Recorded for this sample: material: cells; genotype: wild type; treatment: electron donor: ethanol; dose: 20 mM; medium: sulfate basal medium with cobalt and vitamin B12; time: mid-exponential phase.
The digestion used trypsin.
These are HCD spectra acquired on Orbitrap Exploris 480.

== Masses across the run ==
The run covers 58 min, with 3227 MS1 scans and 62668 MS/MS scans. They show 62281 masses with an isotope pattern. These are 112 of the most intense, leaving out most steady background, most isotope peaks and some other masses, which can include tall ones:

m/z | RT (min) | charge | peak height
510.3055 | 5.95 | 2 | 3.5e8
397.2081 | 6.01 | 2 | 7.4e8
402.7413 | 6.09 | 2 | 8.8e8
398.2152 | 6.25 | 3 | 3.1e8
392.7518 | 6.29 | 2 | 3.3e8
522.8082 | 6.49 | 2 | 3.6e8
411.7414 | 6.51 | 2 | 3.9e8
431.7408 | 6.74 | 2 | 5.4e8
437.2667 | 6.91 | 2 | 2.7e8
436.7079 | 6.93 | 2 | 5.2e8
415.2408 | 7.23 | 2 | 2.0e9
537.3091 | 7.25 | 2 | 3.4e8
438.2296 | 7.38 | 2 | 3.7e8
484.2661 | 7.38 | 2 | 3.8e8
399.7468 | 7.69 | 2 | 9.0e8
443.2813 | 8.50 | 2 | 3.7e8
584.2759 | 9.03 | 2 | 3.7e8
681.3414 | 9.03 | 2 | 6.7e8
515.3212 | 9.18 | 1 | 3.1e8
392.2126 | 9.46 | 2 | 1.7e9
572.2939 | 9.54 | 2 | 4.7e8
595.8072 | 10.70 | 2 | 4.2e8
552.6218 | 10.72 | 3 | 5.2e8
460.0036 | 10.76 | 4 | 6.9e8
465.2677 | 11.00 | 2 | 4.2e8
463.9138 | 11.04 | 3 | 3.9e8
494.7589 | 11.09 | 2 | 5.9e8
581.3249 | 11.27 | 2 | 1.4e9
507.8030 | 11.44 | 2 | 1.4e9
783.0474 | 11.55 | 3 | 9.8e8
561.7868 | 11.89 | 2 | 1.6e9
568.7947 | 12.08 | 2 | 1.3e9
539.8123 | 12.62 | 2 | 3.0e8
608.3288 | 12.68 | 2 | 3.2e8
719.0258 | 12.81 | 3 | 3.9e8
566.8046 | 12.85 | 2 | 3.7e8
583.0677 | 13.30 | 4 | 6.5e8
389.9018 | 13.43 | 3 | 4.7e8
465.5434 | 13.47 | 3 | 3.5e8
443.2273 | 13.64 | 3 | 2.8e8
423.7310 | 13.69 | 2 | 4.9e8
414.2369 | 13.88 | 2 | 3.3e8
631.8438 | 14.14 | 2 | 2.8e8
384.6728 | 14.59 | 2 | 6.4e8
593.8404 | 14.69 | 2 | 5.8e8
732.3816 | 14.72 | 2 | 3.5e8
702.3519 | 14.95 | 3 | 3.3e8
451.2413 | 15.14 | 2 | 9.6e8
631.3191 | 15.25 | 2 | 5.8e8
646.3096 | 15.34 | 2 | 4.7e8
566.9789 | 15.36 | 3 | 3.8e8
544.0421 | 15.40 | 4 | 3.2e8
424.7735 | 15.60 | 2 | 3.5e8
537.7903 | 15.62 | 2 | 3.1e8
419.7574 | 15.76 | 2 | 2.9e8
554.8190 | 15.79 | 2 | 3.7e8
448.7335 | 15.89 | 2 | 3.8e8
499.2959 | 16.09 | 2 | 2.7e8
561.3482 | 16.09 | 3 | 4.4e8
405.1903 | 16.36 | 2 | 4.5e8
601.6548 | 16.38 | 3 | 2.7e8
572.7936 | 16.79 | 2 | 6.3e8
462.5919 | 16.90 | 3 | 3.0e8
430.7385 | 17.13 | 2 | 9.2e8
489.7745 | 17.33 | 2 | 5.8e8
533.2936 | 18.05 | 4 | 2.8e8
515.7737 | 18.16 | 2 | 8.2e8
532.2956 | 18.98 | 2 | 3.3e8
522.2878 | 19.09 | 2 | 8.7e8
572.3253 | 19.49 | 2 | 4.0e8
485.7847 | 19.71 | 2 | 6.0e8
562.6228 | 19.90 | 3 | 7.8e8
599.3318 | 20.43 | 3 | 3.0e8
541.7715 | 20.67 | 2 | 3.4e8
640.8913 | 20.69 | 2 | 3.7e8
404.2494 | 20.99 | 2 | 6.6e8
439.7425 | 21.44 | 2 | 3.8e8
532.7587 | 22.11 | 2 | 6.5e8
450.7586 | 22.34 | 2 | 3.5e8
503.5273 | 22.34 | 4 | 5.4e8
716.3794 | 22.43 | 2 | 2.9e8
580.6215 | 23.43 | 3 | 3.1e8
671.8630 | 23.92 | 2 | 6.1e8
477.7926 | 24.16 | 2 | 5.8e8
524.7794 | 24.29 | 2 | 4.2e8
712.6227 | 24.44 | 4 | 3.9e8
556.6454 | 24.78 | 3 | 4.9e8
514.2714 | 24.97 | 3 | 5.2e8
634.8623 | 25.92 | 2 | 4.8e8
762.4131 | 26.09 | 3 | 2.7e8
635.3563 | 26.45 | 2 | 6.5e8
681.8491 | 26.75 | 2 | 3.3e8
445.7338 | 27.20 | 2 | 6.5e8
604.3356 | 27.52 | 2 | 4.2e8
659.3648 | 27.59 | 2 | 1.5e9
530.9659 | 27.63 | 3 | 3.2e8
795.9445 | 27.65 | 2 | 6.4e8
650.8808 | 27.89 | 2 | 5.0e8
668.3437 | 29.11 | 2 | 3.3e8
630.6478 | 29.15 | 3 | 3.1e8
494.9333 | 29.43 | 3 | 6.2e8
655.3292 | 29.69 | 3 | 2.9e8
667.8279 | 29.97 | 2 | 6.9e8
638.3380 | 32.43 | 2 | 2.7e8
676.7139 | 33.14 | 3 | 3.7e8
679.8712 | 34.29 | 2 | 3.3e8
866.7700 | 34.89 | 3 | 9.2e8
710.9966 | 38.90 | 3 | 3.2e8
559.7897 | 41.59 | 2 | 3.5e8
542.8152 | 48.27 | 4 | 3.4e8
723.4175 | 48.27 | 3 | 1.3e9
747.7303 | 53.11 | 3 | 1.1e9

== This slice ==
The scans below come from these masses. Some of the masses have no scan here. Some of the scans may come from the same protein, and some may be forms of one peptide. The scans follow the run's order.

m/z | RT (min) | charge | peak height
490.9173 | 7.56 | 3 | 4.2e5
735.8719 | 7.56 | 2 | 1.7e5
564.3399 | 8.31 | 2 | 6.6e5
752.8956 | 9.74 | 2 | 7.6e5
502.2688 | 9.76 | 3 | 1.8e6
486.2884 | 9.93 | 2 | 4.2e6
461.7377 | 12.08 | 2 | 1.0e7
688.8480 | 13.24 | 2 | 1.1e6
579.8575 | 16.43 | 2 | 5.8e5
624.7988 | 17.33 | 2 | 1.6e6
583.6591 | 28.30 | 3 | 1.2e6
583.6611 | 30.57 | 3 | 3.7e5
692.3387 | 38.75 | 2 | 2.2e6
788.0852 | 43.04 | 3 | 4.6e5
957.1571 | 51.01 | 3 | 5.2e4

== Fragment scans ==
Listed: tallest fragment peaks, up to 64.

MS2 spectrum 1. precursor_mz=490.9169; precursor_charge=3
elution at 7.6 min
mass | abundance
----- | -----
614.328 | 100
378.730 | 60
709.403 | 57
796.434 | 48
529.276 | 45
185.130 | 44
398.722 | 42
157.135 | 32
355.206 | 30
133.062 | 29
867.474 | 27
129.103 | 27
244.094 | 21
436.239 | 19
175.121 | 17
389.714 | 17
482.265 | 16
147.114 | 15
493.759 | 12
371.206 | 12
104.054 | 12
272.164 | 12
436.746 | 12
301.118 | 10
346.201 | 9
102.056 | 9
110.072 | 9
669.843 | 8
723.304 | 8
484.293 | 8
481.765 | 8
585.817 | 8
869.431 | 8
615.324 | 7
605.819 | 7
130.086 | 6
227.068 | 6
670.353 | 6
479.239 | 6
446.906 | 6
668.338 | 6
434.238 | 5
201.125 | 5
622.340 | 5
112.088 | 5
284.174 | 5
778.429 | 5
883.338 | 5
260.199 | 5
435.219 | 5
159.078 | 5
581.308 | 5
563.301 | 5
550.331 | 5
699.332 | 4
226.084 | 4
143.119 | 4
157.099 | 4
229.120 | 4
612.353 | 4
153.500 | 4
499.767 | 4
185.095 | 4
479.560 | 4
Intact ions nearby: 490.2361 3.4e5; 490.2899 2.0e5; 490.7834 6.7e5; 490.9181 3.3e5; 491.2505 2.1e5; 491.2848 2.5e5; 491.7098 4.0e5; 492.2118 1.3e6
Identified fragments:
614.328 → y11^2
378.730 → y6^2
529.276 → y9^2
244.094 → b2
436.239 → y7^2
175.121 → y1
493.759 → y8^2
301.118 → b3
102.056 → E immonium
669.843 → y12-17^2
585.817 → y10^2
605.819 → y11-17^2
227.068 → b2-17
112.088 → R-17 immonium
226.084 → b2-18
Shortlist:
1. DQGLADDPERAKR: 0.99
From: TlyA family rRNA (Cytidine-2'-O)-methyltransferase (C3Y92_12480, A0A4P6HMP9, Solidesulfovibrio carbinolicus)
Looks chimeric with: IASPQISHK [z=2] - y1 147.114, b2 185.130, b3 272.164, y2 284.174, y3 371.206, y4 484.293, y5 612.353, y6 709.403, y7 796.434, y8 867.474

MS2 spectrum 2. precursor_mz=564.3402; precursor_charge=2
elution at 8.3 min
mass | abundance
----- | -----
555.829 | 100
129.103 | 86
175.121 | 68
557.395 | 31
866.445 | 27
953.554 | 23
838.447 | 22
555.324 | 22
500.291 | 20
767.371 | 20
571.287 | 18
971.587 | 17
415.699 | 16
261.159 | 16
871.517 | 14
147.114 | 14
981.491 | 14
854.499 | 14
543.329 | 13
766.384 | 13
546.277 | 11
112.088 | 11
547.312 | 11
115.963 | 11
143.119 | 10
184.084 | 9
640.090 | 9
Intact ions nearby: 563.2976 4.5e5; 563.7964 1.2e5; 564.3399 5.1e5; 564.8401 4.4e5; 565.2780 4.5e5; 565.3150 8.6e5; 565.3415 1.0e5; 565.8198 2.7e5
Identified fragments:
555.829 → p-17^2
175.121 → y1
557.395 → y4
953.554 → b8
500.291 → y8^2
571.287 → b5
871.517 → y7
112.088 → R-17 immonium
Shortlist:
1. KQAQDLLRR: 0.80
From: Methylenetetrahydrofolate reductase (metF, A0A4P6HMD2, Solidesulfovibrio carbinolicus), if the peptide is right

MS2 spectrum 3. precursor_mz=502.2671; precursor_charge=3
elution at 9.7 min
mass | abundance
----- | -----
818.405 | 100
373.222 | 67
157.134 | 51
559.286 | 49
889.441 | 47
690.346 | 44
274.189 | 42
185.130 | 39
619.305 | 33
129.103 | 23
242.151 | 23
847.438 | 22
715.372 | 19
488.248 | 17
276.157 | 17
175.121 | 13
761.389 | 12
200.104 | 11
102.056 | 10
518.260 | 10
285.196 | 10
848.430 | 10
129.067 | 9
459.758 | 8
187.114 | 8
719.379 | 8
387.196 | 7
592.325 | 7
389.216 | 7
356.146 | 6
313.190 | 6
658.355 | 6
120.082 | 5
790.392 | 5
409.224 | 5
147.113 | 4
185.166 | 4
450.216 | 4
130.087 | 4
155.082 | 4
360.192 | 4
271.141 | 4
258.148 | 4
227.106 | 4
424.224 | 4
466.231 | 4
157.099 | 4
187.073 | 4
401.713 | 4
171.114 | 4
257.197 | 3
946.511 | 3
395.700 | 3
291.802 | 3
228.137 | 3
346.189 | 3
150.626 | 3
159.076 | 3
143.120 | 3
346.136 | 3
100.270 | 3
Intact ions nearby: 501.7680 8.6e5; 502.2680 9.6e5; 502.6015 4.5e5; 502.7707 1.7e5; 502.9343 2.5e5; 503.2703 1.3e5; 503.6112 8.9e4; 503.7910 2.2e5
Identified fragments:
373.222 → y3
559.286 → y5
129.103 → b2^2
847.438 → b8
715.372 → y7
488.248 → y4
175.121 → y1
102.056 → E immonium
187.114 → y3^2
719.379 → b6
387.196 → b7-17^2
658.355 → y6
120.082 → F immonium
360.192 → b6^2
271.141 → y5-18^2
424.224 → b8^2
257.197 → b2
946.511 → b9
228.137 → int AGV
Shortlist:
1. KKGFEEAGVADPTR: 0.99
From: 7-cyano-7-deazaguanine synthase (queC, A0A4V0YQQ3, Solidesulfovibrio carbinolicus)
Looks chimeric with: LAGAATEDVR [z=2] - b2 185.130, b3 242.151, y2 274.189, b4 313.190, y3 389.216, y4 518.260, y5 619.305, y6 690.346, y8 818.405, y9 889.441

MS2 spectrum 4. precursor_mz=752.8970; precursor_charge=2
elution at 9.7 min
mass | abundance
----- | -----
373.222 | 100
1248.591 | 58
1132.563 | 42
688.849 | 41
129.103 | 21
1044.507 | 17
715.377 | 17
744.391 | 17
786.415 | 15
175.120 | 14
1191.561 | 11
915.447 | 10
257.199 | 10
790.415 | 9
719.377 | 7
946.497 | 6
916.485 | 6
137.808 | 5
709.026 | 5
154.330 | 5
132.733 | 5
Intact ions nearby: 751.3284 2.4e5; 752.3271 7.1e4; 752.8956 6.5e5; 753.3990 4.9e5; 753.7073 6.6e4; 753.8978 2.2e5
Same neutral mass as scan 3, in a different charge state and at about the same time. Shared peaks include scan 3's b2, b6, b9, y1, y3 and y7.
Identified fragments:
373.222 → y3
1248.591 → y12
1132.563 → b11
688.849 → y13^2
1044.507 → y10
715.377 → y7
786.415 → y8
175.120 → y1
1191.561 → y11
257.199 → b2
790.415 → b7
719.377 → b6
946.497 → b9
Shortlist:
1. KKGFEEAGVADPTR: 0.99
From: 7-cyano-7-deazaguanine synthase (queC, A0A4V0YQQ3, Solidesulfovibrio carbinolicus)

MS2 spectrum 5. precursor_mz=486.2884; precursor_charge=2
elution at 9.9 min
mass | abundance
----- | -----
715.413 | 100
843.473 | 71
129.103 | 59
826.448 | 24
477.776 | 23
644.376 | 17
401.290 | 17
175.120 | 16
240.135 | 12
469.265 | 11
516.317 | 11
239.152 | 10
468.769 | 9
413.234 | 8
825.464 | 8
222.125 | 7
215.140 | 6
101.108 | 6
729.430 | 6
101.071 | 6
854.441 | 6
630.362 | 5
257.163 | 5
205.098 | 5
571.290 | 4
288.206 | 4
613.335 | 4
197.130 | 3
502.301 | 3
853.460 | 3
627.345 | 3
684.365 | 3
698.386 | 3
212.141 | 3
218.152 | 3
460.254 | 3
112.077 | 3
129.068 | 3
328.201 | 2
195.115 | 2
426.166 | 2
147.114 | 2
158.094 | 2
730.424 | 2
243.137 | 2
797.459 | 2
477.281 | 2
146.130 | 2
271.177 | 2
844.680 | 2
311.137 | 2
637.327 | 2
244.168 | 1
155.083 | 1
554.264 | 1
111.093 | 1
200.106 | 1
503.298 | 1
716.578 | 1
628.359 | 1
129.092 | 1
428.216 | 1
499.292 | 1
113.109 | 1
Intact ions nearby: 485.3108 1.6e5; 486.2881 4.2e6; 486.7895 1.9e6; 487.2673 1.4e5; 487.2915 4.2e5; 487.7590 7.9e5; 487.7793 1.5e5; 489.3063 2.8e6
Identified fragments:
715.413 → y6
843.473 → y7
826.448 → y7-17
477.776 → p-17^2
644.376 → y5
401.290 → y3
175.120 → y1
240.135 → b2-17
516.317 → y4
239.152 → b2-18
413.234 → y7-18^2
825.464 → y7-18
101.108 → a1
101.071 → Q immonium
257.163 → b2
571.290 → b5
288.206 → y2
627.345 → y5-17
684.365 → b6
698.386 → y6-17
328.201 → b3
158.094 → y1-17
797.459 → b7
477.281 → p-18^2
271.177 → y2-17
554.264 → b5-17
200.106 → int QA
428.216 → int AQDL
499.292 → y4-17
Shortlist:
1. KQAQDLLR: 0.99
From: Methylenetetrahydrofolate reductase (metF, A0A4P6HMD2, Solidesulfovibrio carbinolicus)

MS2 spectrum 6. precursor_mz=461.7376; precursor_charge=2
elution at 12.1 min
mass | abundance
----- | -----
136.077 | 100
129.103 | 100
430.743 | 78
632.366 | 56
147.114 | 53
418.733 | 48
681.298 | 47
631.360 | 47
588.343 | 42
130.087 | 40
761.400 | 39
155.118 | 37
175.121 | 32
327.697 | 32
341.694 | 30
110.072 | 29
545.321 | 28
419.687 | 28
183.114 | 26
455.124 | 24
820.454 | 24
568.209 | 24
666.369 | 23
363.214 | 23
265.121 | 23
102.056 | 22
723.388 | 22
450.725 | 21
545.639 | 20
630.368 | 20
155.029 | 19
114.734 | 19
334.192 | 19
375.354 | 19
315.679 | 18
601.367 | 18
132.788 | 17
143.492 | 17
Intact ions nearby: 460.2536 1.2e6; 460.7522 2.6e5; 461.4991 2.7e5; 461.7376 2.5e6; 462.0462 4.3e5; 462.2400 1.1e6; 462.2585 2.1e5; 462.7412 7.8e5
Identified fragments: none made
Shortlist: unassigned

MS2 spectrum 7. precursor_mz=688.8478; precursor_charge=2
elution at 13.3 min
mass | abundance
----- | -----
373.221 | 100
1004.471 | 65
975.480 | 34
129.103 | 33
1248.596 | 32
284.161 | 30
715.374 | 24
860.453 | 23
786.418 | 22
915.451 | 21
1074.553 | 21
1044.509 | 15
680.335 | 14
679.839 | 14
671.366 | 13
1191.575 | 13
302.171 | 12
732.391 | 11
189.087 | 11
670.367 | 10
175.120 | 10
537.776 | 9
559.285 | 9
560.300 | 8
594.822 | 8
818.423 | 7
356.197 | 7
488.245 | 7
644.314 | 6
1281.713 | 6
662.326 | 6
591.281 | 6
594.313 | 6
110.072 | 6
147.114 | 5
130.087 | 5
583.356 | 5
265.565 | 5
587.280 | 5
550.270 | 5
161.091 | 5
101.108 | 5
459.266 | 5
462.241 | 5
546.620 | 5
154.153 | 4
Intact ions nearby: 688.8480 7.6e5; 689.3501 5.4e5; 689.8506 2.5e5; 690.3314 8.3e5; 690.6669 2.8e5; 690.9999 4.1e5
Relative to scan 4, this peptide measures about 128.10 Da lighter. Recurring here: that scan's y1, y3, y7, y8, y10, y11 and y12. Moved by the same mass: scan 4's b6 to 591.281 (b5 here), b7 to 662.326 (b6 here), b11 to 1004.471 (b10 here).
Identified fragments:
373.221 → y3
1004.471 → b10
1248.596 → y12
715.374 → y7
786.418 → y8
915.451 → y9
1044.509 → y10
680.335 → p-17^2
679.839 → p-18^2
1191.575 → y11
175.120 → y1
559.285 → y5
818.423 → b8
356.197 → y3-17
488.245 → y4
644.314 → b6-18
662.326 → b6
591.281 → b5
587.280 → y11-18^2
101.108 → a1
462.241 → b4
Shortlist:
1. KGFEEAGVADPTR: 0.99
From: 7-cyano-7-deazaguanine synthase (queC, A0A4V0YQQ3, Solidesulfovibrio carbinolicus)

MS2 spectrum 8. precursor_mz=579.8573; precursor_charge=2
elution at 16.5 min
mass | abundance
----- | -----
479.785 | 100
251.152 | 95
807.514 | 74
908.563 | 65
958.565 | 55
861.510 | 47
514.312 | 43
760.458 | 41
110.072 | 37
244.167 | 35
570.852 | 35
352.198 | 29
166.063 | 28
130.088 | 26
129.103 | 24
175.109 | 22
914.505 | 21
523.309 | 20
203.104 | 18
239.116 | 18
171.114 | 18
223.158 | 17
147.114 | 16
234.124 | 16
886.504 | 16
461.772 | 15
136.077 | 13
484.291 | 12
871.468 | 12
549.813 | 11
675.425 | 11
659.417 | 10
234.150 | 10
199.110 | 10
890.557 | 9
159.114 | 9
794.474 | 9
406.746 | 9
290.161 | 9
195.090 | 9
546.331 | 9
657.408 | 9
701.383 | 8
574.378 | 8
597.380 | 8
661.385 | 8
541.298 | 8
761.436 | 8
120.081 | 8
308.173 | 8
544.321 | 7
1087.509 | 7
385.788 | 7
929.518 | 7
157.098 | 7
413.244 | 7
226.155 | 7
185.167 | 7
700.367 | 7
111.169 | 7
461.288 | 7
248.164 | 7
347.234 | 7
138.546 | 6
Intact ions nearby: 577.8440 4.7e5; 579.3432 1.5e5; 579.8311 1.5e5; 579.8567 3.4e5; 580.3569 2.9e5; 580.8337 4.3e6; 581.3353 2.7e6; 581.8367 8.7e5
Identified fragments:
251.152 → b2
807.514 → y7
908.563 → y8
514.312 → y9-18^2
110.072 → H immonium
570.852 → p-18^2
352.198 → b3
130.088 → y1-17
129.103 → y1-18
523.309 → y9^2
239.116 → int HT
171.114 → int TP-28
223.158 → a2
147.114 → y1
484.291 → y4
675.425 → b6
234.150 → y2
199.110 → int TP
890.557 → y8-18
794.474 → b7-18
406.746 → b7^2
657.408 → b6-18
574.378 → int PLLHL
597.380 → y5
544.321 → b5-18
461.288 → int PLLH
347.234 → y3
Shortlist:
1. IHTPLLHLSK: 0.99
From: 7-cyano-7-deazaguanine synthase (queC, A0A4V0YQQ3, Solidesulfovibrio carbinolicus)
Looks chimeric with: TTPTTLQIGTK [z=2] - b2 203.104, y2 248.164, y5 546.331, y6 659.417, y7 760.458, y8 861.510, y9 958.565

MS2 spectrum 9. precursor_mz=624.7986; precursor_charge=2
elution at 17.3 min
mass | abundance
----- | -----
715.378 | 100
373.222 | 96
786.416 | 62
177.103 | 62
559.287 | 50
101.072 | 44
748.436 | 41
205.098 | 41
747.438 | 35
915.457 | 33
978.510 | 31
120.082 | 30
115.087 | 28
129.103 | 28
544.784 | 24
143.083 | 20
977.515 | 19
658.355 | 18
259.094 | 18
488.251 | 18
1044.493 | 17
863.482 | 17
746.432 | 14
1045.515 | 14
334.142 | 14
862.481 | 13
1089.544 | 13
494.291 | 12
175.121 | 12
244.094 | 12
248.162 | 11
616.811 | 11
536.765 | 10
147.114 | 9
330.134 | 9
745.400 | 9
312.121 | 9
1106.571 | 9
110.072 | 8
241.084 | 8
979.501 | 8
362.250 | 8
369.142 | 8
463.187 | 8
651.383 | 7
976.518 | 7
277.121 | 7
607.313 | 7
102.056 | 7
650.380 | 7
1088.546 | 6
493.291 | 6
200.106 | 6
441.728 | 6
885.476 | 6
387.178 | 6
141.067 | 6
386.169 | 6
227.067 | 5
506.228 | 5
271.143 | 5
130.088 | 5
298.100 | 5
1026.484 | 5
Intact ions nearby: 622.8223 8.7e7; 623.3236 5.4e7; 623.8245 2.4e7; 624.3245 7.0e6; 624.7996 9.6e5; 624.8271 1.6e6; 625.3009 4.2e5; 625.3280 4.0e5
Compared with scan 7, the neutral mass is about 128.10 Da lighter. The peaks in common include scan 7's y1, y3, y4, y5, y7, y8, y9 and y10. Shifted by that mass: scan 7's b4 to 334.142 (b3 here), b5 to 463.187 (b4 here).
Identified fragments:
715.378 → y7
373.222 → y3
786.416 → y8
177.103 → a2
559.287 → y5
205.098 → b2
915.457 → y9
120.082 → F immonium
658.355 → y6
259.094 → int EE
488.251 → y4
1044.493 → y10
334.142 → b3
175.121 → y1
330.134 → int EEA
312.121 → int EEA-18
241.084 → int EE-18
463.187 → b4
277.121 → int FE
102.056 → E immonium
1026.484 → y10-18
Shortlist:
1. GFEEAGVADPTR: 0.99
From: 7-cyano-7-deazaguanine synthase (queC, A0A4V0YQQ3, Solidesulfovibrio carbinolicus)

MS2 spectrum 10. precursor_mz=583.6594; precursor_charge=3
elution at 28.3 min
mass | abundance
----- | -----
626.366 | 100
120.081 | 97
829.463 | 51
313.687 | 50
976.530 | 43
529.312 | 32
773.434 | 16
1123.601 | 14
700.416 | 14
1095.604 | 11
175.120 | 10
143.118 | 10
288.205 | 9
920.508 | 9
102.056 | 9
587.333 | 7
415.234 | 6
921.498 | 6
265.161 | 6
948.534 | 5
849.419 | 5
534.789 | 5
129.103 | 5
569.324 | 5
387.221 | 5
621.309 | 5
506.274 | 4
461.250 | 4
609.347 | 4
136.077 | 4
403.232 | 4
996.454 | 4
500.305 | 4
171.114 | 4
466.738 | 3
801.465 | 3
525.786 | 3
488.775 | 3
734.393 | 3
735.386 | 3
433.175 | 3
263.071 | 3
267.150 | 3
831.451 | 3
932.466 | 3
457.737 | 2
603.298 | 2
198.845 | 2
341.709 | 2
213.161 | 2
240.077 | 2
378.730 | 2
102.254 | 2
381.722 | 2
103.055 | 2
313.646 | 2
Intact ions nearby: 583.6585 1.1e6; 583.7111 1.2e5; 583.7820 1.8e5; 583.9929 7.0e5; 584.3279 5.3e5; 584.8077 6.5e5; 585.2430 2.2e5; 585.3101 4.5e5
Identified fragments:
626.366 → y5
120.081 → F immonium
829.463 → b7
313.687 → y5^2
976.530 → b8
529.312 → y4
773.434 → y6
1123.601 → b9
700.416 → b6
1095.604 → a9
175.120 → y1
920.508 → y7
102.056 → E immonium
587.333 → b5
415.234 → b7^2
265.161 → y4^2
948.534 → a8
569.324 → b5-18
387.221 → y6^2
500.305 → b4
801.465 → a7
341.709 → b6-18^2
Shortlist:
1. RPFVSLEFFPPKER: 0.99
From: Methylenetetrahydrofolate reductase (metF, A0A4P6HMD2, Solidesulfovibrio carbinolicus)

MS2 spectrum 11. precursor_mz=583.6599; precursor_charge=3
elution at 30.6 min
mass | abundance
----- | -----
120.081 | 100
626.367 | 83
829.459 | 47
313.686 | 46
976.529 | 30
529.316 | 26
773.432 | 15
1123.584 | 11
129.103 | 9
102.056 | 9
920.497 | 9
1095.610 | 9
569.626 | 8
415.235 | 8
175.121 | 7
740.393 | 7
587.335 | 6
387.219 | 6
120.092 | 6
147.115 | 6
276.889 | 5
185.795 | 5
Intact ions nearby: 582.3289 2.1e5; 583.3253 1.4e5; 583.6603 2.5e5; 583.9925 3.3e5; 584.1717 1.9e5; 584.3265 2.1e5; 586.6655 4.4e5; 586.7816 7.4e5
The same precursor as scan 10, but 2 min later. The peaks in common include that scan's b9, y1, y4, y5, y5^2, y6, y6^2 and y7.
Identified fragments:
120.081 → F immonium
626.367 → y5
829.459 → b7
313.686 → y5^2
976.529 → b8
529.316 → y4
773.432 → y6
1123.584 → b9
102.056 → E immonium
920.497 → y7
1095.610 → a9
415.235 → b7^2
175.121 → y1
587.335 → b5
387.219 → y6^2
Shortlist:
1. RPFVSLEFFPPKER: 0.90
From: Methylenetetrahydrofolate reductase (metF, A0A4P6HMD2, Solidesulfovibrio carbinolicus)

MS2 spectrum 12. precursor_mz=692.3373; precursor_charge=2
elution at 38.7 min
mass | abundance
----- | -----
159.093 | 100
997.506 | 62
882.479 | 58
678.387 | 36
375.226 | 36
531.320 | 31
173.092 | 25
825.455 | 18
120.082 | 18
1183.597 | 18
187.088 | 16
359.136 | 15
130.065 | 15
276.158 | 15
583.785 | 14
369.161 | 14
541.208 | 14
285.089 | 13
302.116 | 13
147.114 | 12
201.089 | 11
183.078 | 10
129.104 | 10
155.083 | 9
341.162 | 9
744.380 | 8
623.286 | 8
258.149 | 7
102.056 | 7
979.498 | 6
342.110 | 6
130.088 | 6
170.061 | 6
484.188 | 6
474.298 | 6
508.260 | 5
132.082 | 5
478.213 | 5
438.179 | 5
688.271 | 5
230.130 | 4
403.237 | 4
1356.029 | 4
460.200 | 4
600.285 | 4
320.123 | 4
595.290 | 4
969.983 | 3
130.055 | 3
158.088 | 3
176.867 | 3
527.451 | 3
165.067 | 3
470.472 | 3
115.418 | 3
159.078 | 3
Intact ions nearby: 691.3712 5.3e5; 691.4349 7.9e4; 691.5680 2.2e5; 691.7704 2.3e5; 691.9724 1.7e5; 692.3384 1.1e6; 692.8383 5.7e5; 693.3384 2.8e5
Identified fragments:
159.093 → W immonium
997.506 → y9
882.479 → y8
678.387 → y6
375.226 → y3
531.320 → y5
173.092 → a2
825.455 → y7
120.082 → F immonium
1183.597 → y10
359.136 → int WDG
276.158 → y2
583.785 → y10-17^2
369.161 → b3-18
541.208 → b5-18
302.116 → int WD
147.114 → y1
201.089 → b2
183.078 → b2-18
129.104 → y1-18
258.149 → y2-18
102.056 → a1
979.498 → y9-18
130.088 → y1-17
484.188 → b4-18
474.298 → y4
403.237 → int FGVV
Shortlist:
1. EAWDGFFGVVEK: 0.99
From: Methylenetetrahydrofolate reductase (metF, A0A4P6HMD2, Solidesulfovibrio carbinolicus)

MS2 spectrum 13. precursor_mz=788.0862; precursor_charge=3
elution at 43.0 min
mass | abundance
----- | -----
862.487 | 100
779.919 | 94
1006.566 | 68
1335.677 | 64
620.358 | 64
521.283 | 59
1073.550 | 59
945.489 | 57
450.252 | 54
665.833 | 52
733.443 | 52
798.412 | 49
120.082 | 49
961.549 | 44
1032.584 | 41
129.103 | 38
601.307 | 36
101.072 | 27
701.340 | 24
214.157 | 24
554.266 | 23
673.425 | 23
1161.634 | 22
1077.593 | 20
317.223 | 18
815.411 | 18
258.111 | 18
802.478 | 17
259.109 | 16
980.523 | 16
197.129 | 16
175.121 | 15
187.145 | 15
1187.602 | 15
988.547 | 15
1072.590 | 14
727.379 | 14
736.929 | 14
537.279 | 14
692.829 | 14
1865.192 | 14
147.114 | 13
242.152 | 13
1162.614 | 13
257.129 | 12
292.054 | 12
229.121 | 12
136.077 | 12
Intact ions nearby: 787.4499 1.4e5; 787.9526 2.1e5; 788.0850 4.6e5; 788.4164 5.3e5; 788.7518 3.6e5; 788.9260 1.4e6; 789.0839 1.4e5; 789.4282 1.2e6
Identified fragments:
862.487 → y8
620.358 → y6
521.283 → y5
1073.550 → b10
945.489 → b9
450.252 → y4
665.833 → b12^2
733.443 → y7
798.412 → b8
120.082 → F immonium
961.549 → y9
1032.584 → y10
601.307 → b11^2
101.072 → Q immonium
701.340 → b13^2
1161.634 → y11
815.411 → b15^2
258.111 → int QE
175.121 → y1
727.379 → b7
537.279 → b10^2
692.829 → b13-17^2
257.129 → int QQ
229.121 → int VE
Shortlist:
1. GGVVREEAFQQEAVELVAGFAR: 0.90
From: TlyA family rRNA (Cytidine-2'-O)-methyltransferase (C3Y92_12480, A0A4P6HMP9, Solidesulfovibrio carbinolicus)

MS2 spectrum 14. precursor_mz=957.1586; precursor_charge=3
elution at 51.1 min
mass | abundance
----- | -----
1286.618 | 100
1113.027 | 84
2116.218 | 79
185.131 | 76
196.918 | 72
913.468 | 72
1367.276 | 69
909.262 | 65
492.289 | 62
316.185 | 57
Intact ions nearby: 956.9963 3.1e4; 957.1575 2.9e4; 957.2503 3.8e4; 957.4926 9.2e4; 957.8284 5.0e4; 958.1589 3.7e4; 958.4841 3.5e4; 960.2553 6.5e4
Identified fragments:
1286.618 → y22^2
185.131 → b2
492.289 → y4
Shortlist:
1. LALGGSFAVTQLFFDNDRYFDFVAR: 0.60
From: Methylenetetrahydrofolate reductase (metF, A0A4P6HMD2, Solidesulfovibrio carbinolicus), if the peptide is right

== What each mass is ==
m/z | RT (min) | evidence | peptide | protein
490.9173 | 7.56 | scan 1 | DQGLADDPERAKR | TlyA family rRNA (Cytidine-2'-O)-methyltransferase (A0A4P6HMP9)
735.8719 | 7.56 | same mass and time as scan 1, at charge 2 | DQGLADDPERAKR | TlyA family rRNA (Cytidine-2'-O)-methyltransferase (A0A4P6HMP9)
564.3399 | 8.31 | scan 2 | KQAQDLLRR (uncertain) | metF, if the peptide is right
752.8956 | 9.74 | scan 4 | KKGFEEAGVADPTR | queC
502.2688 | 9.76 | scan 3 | KKGFEEAGVADPTR | queC
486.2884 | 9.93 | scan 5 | KQAQDLLR | metF
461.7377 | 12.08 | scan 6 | unassigned | -
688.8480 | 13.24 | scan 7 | KGFEEAGVADPTR | queC
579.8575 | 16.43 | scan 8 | IHTPLLHLSK | queC
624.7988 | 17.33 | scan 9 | GFEEAGVADPTR | queC
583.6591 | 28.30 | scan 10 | RPFVSLEFFPPKER | metF
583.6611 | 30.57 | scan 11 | RPFVSLEFFPPKER | metF
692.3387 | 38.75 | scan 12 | EAWDGFFGVVEK | metF
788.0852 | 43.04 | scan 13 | GGVVREEAFQQEAVELVAGFAR | TlyA family rRNA (Cytidine-2'-O)-methyltransferase (A0A4P6HMP9)
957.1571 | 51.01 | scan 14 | LALGGSFAVTQLFFDNDRYFDFVAR (uncertain) | metF, if the peptide is right

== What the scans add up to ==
- Scans 1 and 13: 2 peptides of TlyA family rRNA (Cytidine-2'-O)-methyltransferase (C3Y92_12480, A0A4P6HMP9, Solidesulfovibrio carbinolicus). These scans cover residues 14-26 and 199-220 of its 253 residues.
- Scans 3, 4, 7, 8 and 9: 4 peptides of 7-cyano-7-deazaguanine synthase (queC, A0A4V0YQQ3, Solidesulfovibrio carbinolicus). These scans cover residues 168-177 and 217-230 of its 235 residues.
- Scans 5, 10, 11 and 12: 3 peptides of Methylenetetrahydrofolate reductase (metF, A0A4P6HMD2, Solidesulfovibrio carbinolicus). These scans cover residues 11-36 and 257-264 of its 290 residues. Scans 2 and 14 may belong here too.